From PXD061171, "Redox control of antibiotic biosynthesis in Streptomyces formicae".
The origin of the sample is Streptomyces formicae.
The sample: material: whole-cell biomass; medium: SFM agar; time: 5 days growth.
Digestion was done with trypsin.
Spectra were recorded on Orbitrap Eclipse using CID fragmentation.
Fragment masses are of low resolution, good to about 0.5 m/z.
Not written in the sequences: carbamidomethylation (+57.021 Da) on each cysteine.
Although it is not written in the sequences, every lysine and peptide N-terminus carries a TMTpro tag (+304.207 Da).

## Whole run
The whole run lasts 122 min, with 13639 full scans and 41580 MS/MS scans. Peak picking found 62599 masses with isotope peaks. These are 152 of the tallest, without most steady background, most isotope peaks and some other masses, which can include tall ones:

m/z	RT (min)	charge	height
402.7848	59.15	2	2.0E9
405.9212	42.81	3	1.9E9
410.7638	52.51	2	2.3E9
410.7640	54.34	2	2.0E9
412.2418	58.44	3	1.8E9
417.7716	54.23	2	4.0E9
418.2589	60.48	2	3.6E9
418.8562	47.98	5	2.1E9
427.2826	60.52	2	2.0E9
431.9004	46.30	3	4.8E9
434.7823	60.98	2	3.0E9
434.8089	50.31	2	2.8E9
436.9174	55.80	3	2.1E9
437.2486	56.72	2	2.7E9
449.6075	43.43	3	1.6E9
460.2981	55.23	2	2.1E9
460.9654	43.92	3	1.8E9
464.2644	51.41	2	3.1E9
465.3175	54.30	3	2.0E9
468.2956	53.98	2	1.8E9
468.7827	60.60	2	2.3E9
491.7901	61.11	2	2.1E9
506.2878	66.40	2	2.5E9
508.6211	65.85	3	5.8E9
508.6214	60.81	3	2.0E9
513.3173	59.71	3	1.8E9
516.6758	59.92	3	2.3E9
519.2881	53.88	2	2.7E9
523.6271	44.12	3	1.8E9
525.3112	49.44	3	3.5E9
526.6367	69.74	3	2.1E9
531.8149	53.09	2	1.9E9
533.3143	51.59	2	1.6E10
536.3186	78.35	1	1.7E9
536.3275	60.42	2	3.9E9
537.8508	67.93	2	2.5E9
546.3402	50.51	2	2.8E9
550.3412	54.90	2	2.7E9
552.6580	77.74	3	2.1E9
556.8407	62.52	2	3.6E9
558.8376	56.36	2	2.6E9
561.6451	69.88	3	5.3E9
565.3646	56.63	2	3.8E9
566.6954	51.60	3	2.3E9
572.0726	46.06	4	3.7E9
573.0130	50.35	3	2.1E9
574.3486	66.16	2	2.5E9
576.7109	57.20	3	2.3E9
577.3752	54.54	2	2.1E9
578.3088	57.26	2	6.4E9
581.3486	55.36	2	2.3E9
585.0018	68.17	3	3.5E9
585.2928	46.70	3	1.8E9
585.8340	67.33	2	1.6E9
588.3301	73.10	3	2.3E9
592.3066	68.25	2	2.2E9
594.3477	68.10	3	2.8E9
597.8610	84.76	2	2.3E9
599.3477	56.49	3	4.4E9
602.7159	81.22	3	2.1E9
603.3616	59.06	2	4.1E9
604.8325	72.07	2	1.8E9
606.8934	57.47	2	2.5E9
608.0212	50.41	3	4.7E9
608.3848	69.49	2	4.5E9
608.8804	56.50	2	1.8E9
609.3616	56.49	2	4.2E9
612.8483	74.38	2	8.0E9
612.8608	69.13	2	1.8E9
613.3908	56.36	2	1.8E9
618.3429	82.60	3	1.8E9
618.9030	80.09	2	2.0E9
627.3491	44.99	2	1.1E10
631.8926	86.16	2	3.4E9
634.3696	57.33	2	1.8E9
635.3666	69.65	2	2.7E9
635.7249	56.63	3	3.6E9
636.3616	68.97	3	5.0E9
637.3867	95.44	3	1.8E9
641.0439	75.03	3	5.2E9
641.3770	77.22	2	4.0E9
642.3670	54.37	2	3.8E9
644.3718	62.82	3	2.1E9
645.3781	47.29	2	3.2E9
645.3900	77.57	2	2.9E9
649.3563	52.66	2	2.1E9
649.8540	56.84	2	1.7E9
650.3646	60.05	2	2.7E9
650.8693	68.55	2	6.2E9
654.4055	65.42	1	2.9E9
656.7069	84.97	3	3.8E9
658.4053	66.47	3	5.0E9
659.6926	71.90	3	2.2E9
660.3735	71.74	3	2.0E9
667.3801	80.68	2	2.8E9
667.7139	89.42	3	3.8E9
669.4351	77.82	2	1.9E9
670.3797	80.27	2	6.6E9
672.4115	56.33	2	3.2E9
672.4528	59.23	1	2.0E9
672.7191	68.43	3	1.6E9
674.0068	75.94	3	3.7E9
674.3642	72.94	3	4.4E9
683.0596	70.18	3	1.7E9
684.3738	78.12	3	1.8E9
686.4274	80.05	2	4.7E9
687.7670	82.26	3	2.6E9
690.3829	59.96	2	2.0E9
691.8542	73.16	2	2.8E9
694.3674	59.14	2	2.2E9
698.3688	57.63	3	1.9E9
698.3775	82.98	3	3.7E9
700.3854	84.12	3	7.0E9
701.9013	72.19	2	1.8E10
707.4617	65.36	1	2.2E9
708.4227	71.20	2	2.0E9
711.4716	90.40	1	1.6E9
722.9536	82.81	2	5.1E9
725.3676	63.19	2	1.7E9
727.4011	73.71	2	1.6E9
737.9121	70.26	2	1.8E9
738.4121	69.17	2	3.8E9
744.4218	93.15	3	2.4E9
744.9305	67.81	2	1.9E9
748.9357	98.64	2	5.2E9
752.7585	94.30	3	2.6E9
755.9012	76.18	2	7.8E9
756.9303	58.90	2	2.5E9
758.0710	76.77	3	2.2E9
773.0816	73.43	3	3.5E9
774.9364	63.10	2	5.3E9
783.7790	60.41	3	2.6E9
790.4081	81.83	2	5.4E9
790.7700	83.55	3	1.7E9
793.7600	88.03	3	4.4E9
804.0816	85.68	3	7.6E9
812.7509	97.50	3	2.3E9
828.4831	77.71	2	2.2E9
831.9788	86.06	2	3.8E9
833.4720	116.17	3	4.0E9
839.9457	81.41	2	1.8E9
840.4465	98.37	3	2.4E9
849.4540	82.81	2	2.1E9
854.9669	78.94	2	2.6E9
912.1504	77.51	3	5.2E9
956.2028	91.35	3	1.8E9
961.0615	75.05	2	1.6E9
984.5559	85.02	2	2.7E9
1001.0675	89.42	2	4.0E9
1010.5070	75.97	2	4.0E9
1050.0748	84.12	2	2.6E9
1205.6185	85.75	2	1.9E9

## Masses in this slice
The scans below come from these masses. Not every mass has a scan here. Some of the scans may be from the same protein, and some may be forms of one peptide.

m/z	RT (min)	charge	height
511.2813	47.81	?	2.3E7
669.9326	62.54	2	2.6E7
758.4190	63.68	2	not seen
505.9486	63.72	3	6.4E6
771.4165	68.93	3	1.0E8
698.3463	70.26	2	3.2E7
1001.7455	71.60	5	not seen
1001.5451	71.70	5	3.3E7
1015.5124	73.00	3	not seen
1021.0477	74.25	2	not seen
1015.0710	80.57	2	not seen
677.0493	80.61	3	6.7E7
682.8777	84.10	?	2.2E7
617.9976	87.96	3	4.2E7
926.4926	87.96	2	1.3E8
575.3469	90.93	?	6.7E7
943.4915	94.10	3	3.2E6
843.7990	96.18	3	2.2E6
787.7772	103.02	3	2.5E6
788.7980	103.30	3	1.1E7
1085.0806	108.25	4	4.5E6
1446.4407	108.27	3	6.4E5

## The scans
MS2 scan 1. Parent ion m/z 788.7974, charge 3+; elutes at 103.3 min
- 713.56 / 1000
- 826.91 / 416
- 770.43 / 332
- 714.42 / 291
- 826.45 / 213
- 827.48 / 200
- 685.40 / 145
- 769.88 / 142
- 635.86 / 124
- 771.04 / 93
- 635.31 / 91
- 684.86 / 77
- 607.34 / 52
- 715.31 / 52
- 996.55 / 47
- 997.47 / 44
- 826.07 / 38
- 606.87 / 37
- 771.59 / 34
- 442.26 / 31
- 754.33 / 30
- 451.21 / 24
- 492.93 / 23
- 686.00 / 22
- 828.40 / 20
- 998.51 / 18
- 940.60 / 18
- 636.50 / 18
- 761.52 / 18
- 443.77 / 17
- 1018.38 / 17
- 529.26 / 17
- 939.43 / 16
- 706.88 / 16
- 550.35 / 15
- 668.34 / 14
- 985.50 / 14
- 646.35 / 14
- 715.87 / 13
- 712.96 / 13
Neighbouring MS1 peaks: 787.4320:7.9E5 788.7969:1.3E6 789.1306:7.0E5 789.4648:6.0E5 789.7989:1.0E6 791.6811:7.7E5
Fragment assignments: 442.26 y4, 826.45 y8, 996.55 y10 +GL, 635.86 b10++, 685.40 b11++ +V, 770.43 b13++ +GL, 826.91 b14++ +L, 713.56 b12++ or y7
Suggested sequence: EVLPAAVDLGVGLLPSSPLGR
Confidence: 0.90

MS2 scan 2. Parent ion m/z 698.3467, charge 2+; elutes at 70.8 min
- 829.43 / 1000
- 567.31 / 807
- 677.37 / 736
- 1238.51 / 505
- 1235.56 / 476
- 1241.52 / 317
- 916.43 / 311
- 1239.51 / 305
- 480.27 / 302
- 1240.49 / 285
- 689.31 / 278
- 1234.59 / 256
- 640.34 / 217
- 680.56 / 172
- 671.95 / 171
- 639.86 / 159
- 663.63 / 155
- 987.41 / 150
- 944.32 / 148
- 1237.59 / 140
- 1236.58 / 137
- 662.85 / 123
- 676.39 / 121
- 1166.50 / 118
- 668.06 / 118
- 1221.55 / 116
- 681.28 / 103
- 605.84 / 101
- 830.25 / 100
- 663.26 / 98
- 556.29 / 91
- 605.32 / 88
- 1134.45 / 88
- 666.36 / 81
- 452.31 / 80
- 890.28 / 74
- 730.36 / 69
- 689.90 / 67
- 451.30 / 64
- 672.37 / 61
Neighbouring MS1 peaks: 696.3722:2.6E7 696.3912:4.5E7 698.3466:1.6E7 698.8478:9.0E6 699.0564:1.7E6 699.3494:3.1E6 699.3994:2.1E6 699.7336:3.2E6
Fragment assignments: 480.27 y4, 666.36 y6 +GE, 829.43 y7 +Y, 944.32 y8 +D, 452.31 b1 +F, 567.31 b2 +D, 730.36 b3 +Y, 916.43 b5 +GE, 987.41 b6 +A, 1134.45 b7 +F, 1221.55 b8 +S, 689.31 parent-H2O++, 830.25 y7 iso1
Suggested sequence: FDYGEAFSR
Confidence: 0.99

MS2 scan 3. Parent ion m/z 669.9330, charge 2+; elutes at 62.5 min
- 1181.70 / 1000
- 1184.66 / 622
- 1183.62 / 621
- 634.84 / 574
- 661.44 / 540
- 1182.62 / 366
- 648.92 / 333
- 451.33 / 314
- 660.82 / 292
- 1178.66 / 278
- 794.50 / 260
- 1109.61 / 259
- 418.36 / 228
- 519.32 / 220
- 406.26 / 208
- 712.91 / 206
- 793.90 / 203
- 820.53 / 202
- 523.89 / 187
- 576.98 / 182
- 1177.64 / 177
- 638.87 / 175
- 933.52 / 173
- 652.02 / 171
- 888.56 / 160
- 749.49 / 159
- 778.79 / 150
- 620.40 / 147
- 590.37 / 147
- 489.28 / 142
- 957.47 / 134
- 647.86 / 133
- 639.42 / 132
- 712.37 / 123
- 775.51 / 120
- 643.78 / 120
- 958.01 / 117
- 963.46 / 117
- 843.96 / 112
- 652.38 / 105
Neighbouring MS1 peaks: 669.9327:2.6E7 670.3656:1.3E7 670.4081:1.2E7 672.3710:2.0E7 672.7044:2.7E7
Fragment assignments: 451.33 y1 +K, 749.49 y4 +ANL, 820.53 y5 +A, 933.52 y6 +I, 406.26 b1 +T, 519.32 b2 +I, 590.37 b3 +A, 775.51 b5 +AN, 888.56 b6 +L, 660.82 parent-H2O++
Suggested sequence: TIAANLK
Confidence: 0.99

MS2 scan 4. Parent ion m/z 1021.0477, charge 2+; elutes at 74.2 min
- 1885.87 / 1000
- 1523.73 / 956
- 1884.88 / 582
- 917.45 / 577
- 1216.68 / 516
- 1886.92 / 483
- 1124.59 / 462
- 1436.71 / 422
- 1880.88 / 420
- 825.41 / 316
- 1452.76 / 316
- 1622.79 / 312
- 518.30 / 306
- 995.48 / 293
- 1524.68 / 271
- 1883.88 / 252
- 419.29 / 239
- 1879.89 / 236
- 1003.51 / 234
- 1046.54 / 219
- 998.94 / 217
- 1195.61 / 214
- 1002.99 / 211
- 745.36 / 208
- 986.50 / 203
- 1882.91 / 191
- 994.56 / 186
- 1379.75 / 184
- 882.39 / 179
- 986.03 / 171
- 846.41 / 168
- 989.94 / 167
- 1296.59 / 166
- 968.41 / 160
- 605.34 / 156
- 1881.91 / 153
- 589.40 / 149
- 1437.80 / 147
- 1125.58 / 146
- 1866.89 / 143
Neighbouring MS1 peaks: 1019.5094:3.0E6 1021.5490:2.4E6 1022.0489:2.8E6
Fragment assignments: 589.40 y5, 745.36 y7 +GV, 846.41 y8 +T, 917.45 y9 +A, 1046.54 y10 +E, 1216.68 y12 +GL, 1379.75 y13 +Y, 1436.71 y14 +G, 1523.73 y15 +S, 1622.79 y16 +V, 419.29 b1 +N, 605.34 b3 +VS, 825.41 b5 +GY, 882.39 b6 +G, 995.48 b7 +L, 1124.59 b8 +E, 1195.61 b9 +A, 1296.59 b10 +T, 1452.76 b12 +GV, 1866.89 b16, 518.30 y4 or b2, 1125.58 b8 iso1, 1437.80 y14 iso1, 1524.68 y15 iso1
Suggested sequence: NVSGYGLEATGVALTER
Confidence: 0.99

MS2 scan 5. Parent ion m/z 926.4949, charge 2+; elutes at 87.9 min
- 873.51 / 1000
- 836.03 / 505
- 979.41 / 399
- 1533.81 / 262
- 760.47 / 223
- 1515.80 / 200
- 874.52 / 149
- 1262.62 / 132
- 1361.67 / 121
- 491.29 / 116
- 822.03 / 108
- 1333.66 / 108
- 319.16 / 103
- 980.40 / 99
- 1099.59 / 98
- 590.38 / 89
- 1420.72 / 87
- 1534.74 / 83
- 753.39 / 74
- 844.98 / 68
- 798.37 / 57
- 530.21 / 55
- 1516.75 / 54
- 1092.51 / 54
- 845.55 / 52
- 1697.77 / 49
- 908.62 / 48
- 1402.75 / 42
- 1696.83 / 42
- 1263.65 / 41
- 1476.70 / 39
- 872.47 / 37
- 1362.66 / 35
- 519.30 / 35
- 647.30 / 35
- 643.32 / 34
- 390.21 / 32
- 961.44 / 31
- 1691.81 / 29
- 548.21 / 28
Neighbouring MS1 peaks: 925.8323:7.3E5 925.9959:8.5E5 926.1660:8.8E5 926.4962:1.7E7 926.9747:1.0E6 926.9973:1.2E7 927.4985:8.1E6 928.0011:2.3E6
Fragment assignments: 319.16 y2 +HY, 519.30 y4 +SL, 753.39 y6 +YA, 979.41 y8 +PE, 1092.51 y9 +I, 1361.67 y12 +VGL, 1476.70 y13 +D, 491.29 b2 +AD, 647.30 b4 +VG, 760.47 b5 +L, 873.51 b6 +I, 1099.59 b8 +PE, 1333.66 b10 +YA, 1420.72 b11 +S, 1533.81 b12 +L, 836.03 b13++ +H, 961.44 y8-H2O, 1402.75 b11-H2O, 1515.80 b12-H2O, 845.55 a6, 590.38 b3 or y5, 1262.62 y11 or b9, 874.52 b6 iso1, 980.40 y8 iso1, 1362.66 y12 iso1, 1516.75 b12-H2O iso1, 1534.74 b12 iso1
Suggested sequence: ADVGLIPEYASLHY
Confidence: 0.99

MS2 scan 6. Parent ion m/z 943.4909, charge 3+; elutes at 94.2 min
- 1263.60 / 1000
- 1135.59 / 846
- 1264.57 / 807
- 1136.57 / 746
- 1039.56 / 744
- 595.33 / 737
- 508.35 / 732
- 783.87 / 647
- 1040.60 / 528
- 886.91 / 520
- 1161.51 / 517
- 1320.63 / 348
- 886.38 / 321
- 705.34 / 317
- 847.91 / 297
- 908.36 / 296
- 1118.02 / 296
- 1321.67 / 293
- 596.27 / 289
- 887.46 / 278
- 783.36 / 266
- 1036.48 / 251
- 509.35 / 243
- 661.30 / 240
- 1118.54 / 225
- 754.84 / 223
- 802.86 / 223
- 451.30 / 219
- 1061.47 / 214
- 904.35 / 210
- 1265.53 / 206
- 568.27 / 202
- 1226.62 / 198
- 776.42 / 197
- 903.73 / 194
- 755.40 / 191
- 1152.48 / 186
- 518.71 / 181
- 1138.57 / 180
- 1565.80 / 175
Fragment assignments: 451.30 y1 +K, 508.35 y2 +G, 595.33 y3 +S, 1039.56 y7, 1138.57 y8 +V, 754.84 y11++ +PWS, 1565.80 y12 +G, 783.87 y12++, 847.91 y13++ +Q, 705.34 b4, 776.42 b5 +A, 1036.48 b7 +M(ox)L, 518.71 b7++, 1135.59 b8 +V, 568.27 b8++, 1263.60 b9 +Q, 1320.63 b10 +G, 661.30 b10++, 802.86 b12++ +PW, 1061.47 b17++, 1118.02 b18++ +L, 1161.51 b19++ +S, 1118.54 b8-NH3, 886.38 b14-H2O++, 1152.48 b19-H2O++ or b19-NH3++, 509.35 y2 iso1, 596.27 y3 iso1, 1040.60 y7 iso1, 1136.57 b8 iso1, 1264.57 b9 iso1, 1321.67 b10 iso1
Suggested sequence: N(deam)GEVAM(ox)LVQGPWSVTDDLSGK
Confidence: 0.90

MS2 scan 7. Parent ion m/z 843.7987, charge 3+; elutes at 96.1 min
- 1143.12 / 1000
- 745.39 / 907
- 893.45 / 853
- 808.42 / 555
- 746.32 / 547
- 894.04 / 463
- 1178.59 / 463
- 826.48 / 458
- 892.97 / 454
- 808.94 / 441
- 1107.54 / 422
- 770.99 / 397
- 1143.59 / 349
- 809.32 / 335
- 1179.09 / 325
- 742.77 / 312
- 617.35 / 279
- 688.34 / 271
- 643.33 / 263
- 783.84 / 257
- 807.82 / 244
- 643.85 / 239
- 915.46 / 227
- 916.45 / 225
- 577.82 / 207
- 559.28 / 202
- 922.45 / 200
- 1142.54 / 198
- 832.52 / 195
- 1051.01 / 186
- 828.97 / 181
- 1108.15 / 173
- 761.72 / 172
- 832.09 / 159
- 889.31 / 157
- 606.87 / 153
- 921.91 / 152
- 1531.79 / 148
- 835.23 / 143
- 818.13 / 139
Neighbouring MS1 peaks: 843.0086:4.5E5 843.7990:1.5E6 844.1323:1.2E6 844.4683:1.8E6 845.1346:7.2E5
Fragment assignments: 559.28 y5, 688.34 y6 +E, 745.39 y7 +G, 915.46 y9 +AV, 617.35 b4, 832.52 b7 +SGA, 889.31 b8 +G, 643.33 b12++, 808.42 b15++ +SEL, 893.45 b17++ +AV, 921.91 b18++ +G, 1051.01 b20++ +EE, 1107.54 b21++ +L, 1143.12 b22++ +A, 1178.59 b23++ +A, 746.32 y7 iso1
Suggested sequence: AAAVSGAGPSVLSELAVGEELAAR
Confidence: 0.90

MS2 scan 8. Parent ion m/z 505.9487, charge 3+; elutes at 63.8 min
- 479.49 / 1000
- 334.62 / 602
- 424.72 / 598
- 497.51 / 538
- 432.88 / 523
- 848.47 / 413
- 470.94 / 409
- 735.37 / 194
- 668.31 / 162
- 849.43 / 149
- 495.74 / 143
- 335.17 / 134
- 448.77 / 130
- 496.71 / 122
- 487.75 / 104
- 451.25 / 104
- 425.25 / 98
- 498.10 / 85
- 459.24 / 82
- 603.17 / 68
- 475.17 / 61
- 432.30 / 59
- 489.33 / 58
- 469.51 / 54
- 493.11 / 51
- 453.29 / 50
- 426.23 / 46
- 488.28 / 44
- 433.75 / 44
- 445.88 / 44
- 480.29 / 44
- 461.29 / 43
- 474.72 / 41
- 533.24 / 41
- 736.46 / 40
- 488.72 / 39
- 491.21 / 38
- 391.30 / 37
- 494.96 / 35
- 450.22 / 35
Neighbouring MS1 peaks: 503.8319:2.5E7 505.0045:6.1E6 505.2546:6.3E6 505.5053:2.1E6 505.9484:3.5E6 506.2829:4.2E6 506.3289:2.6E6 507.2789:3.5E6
Fragment assignments: 451.25 y1 +K, 668.31 y3 +CG, 334.62 y3++, 391.30 y4++ +L, 448.77 y5++ +D, 735.37 b4, 848.47 b5 +L, 424.72 b5++, 533.24 b7++ +CG, 495.74 b6-H2O++, 736.46 b4 iso1, 849.43 b5 iso1
Suggested sequence: SLDDLCGK
Confidence: 0.95

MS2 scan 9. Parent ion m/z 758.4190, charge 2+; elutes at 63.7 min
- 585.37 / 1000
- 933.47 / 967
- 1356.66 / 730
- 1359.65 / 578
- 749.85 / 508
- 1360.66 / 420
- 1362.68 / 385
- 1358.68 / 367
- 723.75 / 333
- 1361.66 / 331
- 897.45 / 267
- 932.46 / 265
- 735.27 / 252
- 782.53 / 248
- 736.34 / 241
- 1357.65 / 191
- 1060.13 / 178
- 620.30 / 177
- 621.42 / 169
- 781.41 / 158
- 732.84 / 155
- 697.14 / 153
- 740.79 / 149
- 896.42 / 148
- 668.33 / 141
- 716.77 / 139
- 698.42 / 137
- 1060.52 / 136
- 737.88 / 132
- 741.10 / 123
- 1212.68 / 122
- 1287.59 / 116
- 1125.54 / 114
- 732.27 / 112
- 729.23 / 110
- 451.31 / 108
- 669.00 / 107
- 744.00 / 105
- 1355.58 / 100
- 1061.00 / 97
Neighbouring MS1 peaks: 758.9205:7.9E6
Same neutral mass as scan 8, at another charge and at about the same time. Recurring here: scan 8's b4, y1 and y3.
Fragment assignments: 451.31 y1 +K, 668.33 y3 +CG, 781.41 y4 +L, 896.42 y5 +D, 620.30 b3 +SLD, 735.27 b4 +D, 749.85 parent-H2O++
Suggested sequence: SLDDLCGK
Confidence: 0.90

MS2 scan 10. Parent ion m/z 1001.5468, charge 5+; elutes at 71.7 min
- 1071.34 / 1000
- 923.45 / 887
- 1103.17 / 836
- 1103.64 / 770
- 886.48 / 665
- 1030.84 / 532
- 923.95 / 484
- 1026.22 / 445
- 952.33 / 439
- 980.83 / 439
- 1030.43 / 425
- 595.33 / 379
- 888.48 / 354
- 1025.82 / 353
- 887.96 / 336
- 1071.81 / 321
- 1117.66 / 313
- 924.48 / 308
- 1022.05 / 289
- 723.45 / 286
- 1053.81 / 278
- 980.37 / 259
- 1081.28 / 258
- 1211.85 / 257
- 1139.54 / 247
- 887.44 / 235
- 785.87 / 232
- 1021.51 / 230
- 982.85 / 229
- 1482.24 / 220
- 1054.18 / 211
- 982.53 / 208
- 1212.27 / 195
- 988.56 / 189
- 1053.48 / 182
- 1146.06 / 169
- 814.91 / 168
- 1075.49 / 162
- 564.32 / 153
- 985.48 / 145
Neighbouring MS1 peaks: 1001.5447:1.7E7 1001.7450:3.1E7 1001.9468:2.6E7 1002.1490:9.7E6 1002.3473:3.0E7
Fragment assignments: 595.33 y3 +GSK, 723.45 y4 +Q, 886.48 y5 +Y, 985.48 y6 +V, 1030.84 y17++, 1482.24 y24++, 988.56 y24+++, 1053.81 y26+++ +PV, 564.32 b5++, 785.87 b9++, 814.91 b10++ +G, 888.48 b11++ +F, 923.45 b12++ +A, 1081.28 b24+++, 1021.51 b14++ or y25+++, 887.44 y5 iso1
Suggested sequence: AFKGDESNLGFAPVPAGSTGKPQAPTGGHDLTVYQGSK
Confidence: 0.90

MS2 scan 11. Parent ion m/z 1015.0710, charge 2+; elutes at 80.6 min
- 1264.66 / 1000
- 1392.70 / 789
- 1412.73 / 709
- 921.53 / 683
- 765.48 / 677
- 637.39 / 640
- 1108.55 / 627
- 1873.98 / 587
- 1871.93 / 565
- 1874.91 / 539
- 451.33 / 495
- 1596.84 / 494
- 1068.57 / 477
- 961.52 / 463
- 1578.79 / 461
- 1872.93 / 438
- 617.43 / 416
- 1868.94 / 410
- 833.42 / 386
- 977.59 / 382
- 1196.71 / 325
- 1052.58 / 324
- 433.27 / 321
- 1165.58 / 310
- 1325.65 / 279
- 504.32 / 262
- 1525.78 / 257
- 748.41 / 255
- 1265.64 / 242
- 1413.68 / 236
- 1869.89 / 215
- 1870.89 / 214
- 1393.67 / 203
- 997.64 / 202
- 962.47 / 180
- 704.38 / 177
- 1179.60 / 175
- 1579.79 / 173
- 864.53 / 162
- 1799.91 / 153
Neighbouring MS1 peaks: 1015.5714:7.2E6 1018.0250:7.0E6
Fragment assignments: 451.33 y1 +K, 637.39 y2 +W, 765.48 y3 +Q, 864.53 y4 +V, 921.53 y5 +G, 1068.57 y6 +F, 1196.71 y7 +Q, 1325.65 y8 +E, 1412.73 y9 +S, 1525.78 y10 +L, 1596.84 y11 +A, 433.27 b1 +Q, 504.32 b2 +A, 617.43 b3 +L, 704.38 b4 +S, 833.42 b5 +E, 961.52 b6 +Q, 1108.55 b7 +F, 1165.58 b8 +G, 1264.66 b9 +V, 1392.70 b10 +Q, 1578.79 b11 +W, 748.41 y3-NH3, 1179.60 y7-NH3, 962.47 b6 iso1, 1265.64 b9 iso1, 1393.67 b10 iso1, 1413.68 y9 iso1
Suggested sequence: QALSEQFGVQWK
Confidence: 0.99

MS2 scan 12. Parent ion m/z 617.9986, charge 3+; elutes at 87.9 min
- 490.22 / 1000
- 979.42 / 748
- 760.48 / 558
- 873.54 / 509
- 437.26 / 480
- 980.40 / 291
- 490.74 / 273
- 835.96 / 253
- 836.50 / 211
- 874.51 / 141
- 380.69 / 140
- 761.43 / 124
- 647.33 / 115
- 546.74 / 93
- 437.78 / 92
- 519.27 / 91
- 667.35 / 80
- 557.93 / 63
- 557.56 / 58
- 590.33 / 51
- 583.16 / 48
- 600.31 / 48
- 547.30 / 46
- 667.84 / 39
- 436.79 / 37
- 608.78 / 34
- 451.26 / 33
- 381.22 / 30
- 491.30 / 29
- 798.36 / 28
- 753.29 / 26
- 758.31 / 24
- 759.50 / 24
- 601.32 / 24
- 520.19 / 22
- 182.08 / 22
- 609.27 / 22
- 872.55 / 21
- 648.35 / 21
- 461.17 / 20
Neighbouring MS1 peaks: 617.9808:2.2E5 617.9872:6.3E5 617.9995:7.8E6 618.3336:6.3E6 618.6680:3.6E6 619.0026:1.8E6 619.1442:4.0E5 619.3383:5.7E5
Same neutral mass as scan 5, at another charge and at about the same time. Recurring here: that scan's b2, b4, b5, b6, b13++, y4, y6 and y8.
Fragment assignments: 182.08 y1 +Y, 519.27 y4 +SLH, 753.29 y6 +YA, 979.42 y8 +PE, 490.22 y8++, 546.74 y9++ +I, 491.30 b2 +AD, 647.33 b4 +VG, 760.48 b5 +L, 380.69 b5++, 873.54 b6 +I, 437.26 b6++, 667.35 b10++, 835.96 b13++ +SLH, 520.19 y4 iso1, 648.35 b4 iso1, 761.43 b5 iso1, 874.51 b6 iso1, 980.40 y8 iso1
Suggested sequence: ADVGLIPEYASLHY
Confidence: 0.99

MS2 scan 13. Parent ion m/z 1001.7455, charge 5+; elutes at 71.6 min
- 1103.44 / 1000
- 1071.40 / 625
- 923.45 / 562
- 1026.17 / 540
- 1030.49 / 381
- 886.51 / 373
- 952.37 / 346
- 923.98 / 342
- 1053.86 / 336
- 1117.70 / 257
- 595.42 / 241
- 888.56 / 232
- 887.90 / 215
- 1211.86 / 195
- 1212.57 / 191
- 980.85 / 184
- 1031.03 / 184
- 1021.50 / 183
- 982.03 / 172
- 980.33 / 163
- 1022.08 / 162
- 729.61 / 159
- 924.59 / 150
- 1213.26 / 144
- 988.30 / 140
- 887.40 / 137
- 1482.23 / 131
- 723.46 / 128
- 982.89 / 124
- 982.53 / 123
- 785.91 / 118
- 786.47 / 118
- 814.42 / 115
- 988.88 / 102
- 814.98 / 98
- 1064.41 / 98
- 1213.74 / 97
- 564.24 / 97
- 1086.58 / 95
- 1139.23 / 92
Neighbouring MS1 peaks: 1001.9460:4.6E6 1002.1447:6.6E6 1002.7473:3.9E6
Fragment assignments: 595.42 y3 +GSK, 723.46 y4 +Q, 886.51 y5 +Y, 1086.58 y7 +TV, 1030.49 y17++, 1482.23 y24++, 988.30 y24+++, 1053.86 y26+++ +PV, 564.24 b5++, 729.61 b8++ +ESN, 785.91 b9++ +L, 814.42 b10++ +G, 887.90 b11++ +F, 923.45 b12++ +A, 1021.50 y25+++ or b14++, 887.40 y5 iso1
Suggested sequence: AFKGDESNLGFAPVPAGSTGKPQAPTGGHDLTVYQGSK with an M+1 precursor
Confidence: 0.90

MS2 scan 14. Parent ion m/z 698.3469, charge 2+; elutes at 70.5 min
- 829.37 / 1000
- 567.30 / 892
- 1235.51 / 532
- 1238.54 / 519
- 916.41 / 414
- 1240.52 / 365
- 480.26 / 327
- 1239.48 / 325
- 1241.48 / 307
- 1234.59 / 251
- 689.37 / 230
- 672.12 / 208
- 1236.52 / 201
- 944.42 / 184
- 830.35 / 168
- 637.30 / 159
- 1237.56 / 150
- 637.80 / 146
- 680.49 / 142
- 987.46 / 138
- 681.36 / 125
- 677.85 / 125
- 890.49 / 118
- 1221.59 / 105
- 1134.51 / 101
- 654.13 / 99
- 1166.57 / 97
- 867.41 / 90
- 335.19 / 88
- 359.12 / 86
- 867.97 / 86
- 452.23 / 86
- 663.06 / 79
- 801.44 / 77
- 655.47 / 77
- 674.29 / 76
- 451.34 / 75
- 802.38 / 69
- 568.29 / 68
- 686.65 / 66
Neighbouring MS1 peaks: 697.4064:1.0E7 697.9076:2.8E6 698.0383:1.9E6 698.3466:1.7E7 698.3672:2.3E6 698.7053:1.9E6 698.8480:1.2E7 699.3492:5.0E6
The same precursor as scan 2 and at about the same time. Recurring here: scan 2's b2, b5, b6, b7, b8, y4, y7 and y8.
Fragment assignments: 480.26 y4, 829.37 y7 +YGE, 944.42 y8 +D, 452.23 b1 +F, 567.30 b2 +D, 916.41 b5 +YGE, 987.46 b6 +A, 1134.51 b7 +F, 1221.59 b8 +S, 689.37 parent-H2O++, 568.29 b2 iso1, 830.35 y7 iso1
Suggested sequence: FDYGEAFSR
Confidence: 0.99

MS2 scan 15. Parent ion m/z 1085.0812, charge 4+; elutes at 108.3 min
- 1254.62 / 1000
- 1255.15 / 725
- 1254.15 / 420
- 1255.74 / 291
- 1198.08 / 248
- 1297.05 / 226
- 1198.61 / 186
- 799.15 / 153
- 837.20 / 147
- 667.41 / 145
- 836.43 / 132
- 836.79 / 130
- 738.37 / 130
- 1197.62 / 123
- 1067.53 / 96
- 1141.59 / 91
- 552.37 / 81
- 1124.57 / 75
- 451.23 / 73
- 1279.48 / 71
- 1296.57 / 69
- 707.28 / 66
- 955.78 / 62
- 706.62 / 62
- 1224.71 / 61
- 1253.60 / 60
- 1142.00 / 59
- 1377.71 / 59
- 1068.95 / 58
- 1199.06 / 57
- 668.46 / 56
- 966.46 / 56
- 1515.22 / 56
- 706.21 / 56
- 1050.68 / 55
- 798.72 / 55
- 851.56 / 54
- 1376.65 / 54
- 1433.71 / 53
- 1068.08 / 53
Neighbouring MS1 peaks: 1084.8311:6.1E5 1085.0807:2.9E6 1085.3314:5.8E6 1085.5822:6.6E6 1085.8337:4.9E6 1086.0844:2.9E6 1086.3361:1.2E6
Fragment assignments: 451.23 y1 +K, 552.37 y2 +T, 667.41 y3 +D, 738.37 y4 +A, 851.56 y5 +L, 966.46 y6 +D, 1067.53 y7 +T, 1124.57 y8 +G, 1253.60 y9 +E, 836.43 b10++, 1141.59 b15++, 1198.08 b16++ +L, 1254.62 b17++ +L, 668.46 y3 iso1
Suggested sequence: KTGVEGTYLNPDSYFLLPFLYGEGTDLADTK
Confidence: 0.90

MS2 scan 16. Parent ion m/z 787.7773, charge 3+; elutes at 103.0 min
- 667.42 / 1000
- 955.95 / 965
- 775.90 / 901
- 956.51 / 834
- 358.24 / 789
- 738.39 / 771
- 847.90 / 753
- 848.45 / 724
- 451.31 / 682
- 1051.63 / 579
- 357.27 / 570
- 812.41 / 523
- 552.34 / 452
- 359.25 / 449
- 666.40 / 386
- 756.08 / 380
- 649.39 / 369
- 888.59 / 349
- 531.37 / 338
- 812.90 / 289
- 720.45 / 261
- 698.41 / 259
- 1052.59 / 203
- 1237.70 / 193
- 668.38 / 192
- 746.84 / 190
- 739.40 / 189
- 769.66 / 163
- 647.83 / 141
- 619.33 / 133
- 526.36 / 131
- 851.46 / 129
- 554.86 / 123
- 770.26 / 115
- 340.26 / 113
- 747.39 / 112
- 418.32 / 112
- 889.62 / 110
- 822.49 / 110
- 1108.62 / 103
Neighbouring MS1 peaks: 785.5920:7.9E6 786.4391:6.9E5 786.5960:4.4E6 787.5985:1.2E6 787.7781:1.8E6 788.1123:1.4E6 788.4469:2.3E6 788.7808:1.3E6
Compared with scan 15, the neutral mass is about 1975.99 Da lighter. The peaks in common include that scan's y1, y2, y3, y4 and y5.
Fragment assignments: 451.31 y1 +K, 552.34 y2 +T, 667.42 y3 +D, 738.39 y4 +A, 851.46 y5 +L, 418.32 b1 +L, 531.37 b2 +L, 888.59 b5 +PFL, 1051.63 b6 +Y, 526.36 b6++, 1108.62 b7 +G, 1237.70 b8 +E, 619.33 b8++, 647.83 b9++ +G, 698.41 b10++ +T, 756.08 b11++ +D, 812.41 b12++ +L, 847.90 b13++ +A, 955.95 b15++ +DT, 720.45 y4-H2O, 746.84 b11-H2O++, 668.38 y3 iso1, 739.40 y4 iso1, 889.62 b5 iso1, 1052.59 b6 iso1
Suggested sequence: LLPFLYGEGTDLADTK
Confidence: 0.99

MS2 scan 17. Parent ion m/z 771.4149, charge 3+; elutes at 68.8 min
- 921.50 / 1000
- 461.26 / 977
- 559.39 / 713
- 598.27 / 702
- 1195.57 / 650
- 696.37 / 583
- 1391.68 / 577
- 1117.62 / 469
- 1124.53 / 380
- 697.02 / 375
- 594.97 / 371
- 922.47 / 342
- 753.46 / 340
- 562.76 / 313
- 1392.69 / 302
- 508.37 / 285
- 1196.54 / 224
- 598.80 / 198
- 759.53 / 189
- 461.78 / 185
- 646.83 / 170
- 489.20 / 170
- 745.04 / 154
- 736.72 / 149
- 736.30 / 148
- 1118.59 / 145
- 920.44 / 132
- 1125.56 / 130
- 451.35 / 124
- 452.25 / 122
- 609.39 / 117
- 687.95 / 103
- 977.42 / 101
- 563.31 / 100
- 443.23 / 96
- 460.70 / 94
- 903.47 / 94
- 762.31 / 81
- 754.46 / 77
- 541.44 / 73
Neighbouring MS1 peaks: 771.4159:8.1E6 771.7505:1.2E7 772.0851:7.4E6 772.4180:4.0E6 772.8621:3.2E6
Fragment assignments: 451.35 y1 +K, 508.37 y2 +G, 609.39 y3 +T, 696.37 y4 +S, 753.46 y5 +G, 921.50 y7 +PA, 1117.62 y9 +PV, 559.39 y9++, 594.97 y10++ +A, 697.02 y12++ +GF, 920.44 b6, 977.42 b7 +G, 489.20 b7++, 1124.53 b8 +F, 562.76 b8++, 1195.57 b9 +A, 598.27 b9++, 646.83 b10++ +P, 1391.68 b11 +V, 745.04 b12++ +P, 754.46 y5 iso1, 922.47 y7 iso1, 1118.59 y9 iso1, 1125.56 b8 iso1, 1196.54 b9 iso1
Suggested sequence: GDESNLGFAPVPAGSTGK
Confidence: 0.99

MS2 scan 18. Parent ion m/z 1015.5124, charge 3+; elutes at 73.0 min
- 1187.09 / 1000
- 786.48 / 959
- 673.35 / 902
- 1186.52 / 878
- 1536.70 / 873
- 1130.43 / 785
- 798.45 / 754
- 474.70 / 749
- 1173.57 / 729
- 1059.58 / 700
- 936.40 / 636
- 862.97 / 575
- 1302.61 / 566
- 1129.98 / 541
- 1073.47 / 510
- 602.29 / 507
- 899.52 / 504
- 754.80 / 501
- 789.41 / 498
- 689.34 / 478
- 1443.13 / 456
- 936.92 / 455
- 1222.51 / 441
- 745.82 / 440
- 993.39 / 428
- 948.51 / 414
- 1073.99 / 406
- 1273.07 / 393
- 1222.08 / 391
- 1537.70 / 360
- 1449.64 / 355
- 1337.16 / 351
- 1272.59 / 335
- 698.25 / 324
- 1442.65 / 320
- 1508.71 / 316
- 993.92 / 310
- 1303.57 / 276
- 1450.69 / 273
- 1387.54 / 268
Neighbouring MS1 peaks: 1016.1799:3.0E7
Fragment assignments: 602.29 y6, 673.35 y7 +A, 786.48 y8 +I, 899.52 y9 +I, 1059.58 y10 +C, 1173.57 y11 +N, 1302.61 y12 +E, 1449.64 y13 +F, 1536.70 y14 +S, 689.34 b3 +RVE, 948.51 b6 +GSD, 474.70 b6++, 698.25 b11++, 1508.71 b12 +L, 754.80 b12++, 798.45 b13++ +S, 936.40 b15++ +FE, 993.39 b16++ +N, 1073.47 b17++ +C, 1130.43 b18++ +I, 1186.52 b19++ +I, 1222.51 b20++ +A, 1273.07 b21++ +T, 1337.16 b23++ +GA, 1387.54 b24++ +T, 1303.57 y12 iso1, 1450.69 y13 iso1, 1537.70 y14 iso1
Suggested sequence: RVEGSDGTTSTLSFENCIIATGATPR
Confidence: 0.99

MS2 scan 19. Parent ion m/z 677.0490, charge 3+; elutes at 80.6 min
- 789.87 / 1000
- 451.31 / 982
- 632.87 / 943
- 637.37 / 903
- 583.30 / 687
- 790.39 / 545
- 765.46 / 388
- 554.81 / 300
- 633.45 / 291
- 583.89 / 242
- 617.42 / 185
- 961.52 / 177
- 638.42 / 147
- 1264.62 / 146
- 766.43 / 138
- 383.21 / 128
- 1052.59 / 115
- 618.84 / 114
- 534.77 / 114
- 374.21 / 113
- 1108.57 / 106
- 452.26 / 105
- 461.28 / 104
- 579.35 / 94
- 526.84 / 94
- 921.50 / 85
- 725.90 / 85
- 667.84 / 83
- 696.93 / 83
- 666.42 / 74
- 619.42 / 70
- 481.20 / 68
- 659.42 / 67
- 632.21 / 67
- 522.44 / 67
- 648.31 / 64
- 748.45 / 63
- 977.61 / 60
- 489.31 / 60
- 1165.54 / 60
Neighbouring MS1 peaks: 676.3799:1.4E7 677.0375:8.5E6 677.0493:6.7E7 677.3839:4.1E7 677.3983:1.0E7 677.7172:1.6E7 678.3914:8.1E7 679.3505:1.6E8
The same neutral mass as scan 11, at another charge and at about the same time. The peaks in common include scan 11's b6, b7, b8, b9, y1, y2, y3 and y5.
Fragment assignments: 451.31 y1 +K, 637.37 y2 +W, 765.46 y3 +Q, 383.21 y3++, 921.50 y5 +GV, 461.28 y5++, 534.77 y6++ +F, 617.42 b3 +QAL, 961.52 b6 +SEQ, 481.20 b6++, 1108.57 b7 +F, 554.81 b7++, 1165.54 b8 +G, 583.30 b8++, 1264.62 b9 +V, 632.87 b9++, 696.93 b10++ +Q, 789.87 b11++ +W, 619.42 y2-H2O, 748.45 y3-NH3, 452.26 y1 iso1, 638.42 y2 iso1, 766.43 y3 iso1
Suggested sequence: QALSEQFGVQWK
Confidence: 0.99

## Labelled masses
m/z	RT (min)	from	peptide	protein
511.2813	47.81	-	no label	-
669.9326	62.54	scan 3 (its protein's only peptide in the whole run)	TIAANLK	Mg-chelatase subunit ChlD (A0A291QEK3) (rests on one peptide)
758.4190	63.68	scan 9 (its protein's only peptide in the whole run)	SLDDLCGK	Secreted protein (A0A291QKQ3) (rests on one peptide)
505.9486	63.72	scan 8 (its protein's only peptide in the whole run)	SLDDLCGK	Secreted protein (A0A291QKQ3) (rests on one peptide)
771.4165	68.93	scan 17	GDESNLGFAPVPAGSTGK	Maltose/maltodextrin ABC transporter, substrate binding periplasmic protein MalE (A0A291Q685)
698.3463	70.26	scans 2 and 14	FDYGEAFSR	Dihydrolipoyl dehydrogenase (A0A291Q0T0)
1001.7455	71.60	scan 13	AFKGDESNLGFAPVPAGSTGKPQAPTGGHDLTVYQGSK with an M+1 precursor	Maltose/maltodextrin ABC transporter, substrate binding periplasmic protein MalE (A0A291Q685)
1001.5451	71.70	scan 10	AFKGDESNLGFAPVPAGSTGKPQAPTGGHDLTVYQGSK	Maltose/maltodextrin ABC transporter, substrate binding periplasmic protein MalE (A0A291Q685)
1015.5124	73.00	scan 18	RVEGSDGTTSTLSFENCIIATGATPR	Dihydrolipoyl dehydrogenase (A0A291Q0T0)
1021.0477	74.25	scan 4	NVSGYGLEATGVALTER	Dihydrolipoyl dehydrogenase (A0A291Q0T0)
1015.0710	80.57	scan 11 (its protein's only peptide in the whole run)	QALSEQFGVQWK	dnaX (rests on one peptide)
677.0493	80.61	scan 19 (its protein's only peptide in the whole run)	QALSEQFGVQWK	dnaX (rests on one peptide)
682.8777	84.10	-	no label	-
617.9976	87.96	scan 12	ADVGLIPEYASLHY	Maltose/maltodextrin ABC transporter, substrate binding periplasmic protein MalE (A0A291Q685)
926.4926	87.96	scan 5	ADVGLIPEYASLHY	Maltose/maltodextrin ABC transporter, substrate binding periplasmic protein MalE (A0A291Q685)
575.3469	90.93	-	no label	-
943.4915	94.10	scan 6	N(deam)GEVAM(ox)LVQGPWSVTDDLSGK	Maltose/maltodextrin ABC transporter, substrate binding periplasmic protein MalE (A0A291Q685)
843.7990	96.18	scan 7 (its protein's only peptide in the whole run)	AAAVSGAGPSVLSELAVGEELAAR	Transcriptional regulator, LysR family (A0A291Q4K2) (rests on one peptide)
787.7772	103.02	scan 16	LLPFLYGEGTDLADTK	Maltose/maltodextrin ABC transporter, substrate binding periplasmic protein MalE (A0A291Q685)
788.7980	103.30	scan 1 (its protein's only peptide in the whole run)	EVLPAAVDLGVGLLPSSPLGR	L-fuco-beta-pyranose dehydrogenase (A0A291Q473) (rests on one peptide)
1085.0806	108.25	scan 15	KTGVEGTYLNPDSYFLLPFLYGEGTDLADTK	Maltose/maltodextrin ABC transporter, substrate binding periplasmic protein MalE (A0A291Q685)
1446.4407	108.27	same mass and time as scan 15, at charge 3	KTGVEGTYLNPDSYFLLPFLYGEGTDLADTK	Maltose/maltodextrin ABC transporter, substrate binding periplasmic protein MalE (A0A291Q685)

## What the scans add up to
- Scans 2, 4, 14 and 18: 3 peptides of Dihydrolipoyl dehydrogenase (KY5_0322, A0A291Q0T0). These scans cover residues 80-88, 125-150 and 276-292 of its 467 residues.
- Scans 5, 6, 10, 12, 13, 15, 16 and 17: 6 peptides of Maltose/maltodextrin ABC transporter, substrate binding periplasmic protein MalE (KY5_2223, A0A291Q685). These scans cover residues 104-117, 192-222 and 266-324 of its 431 residues.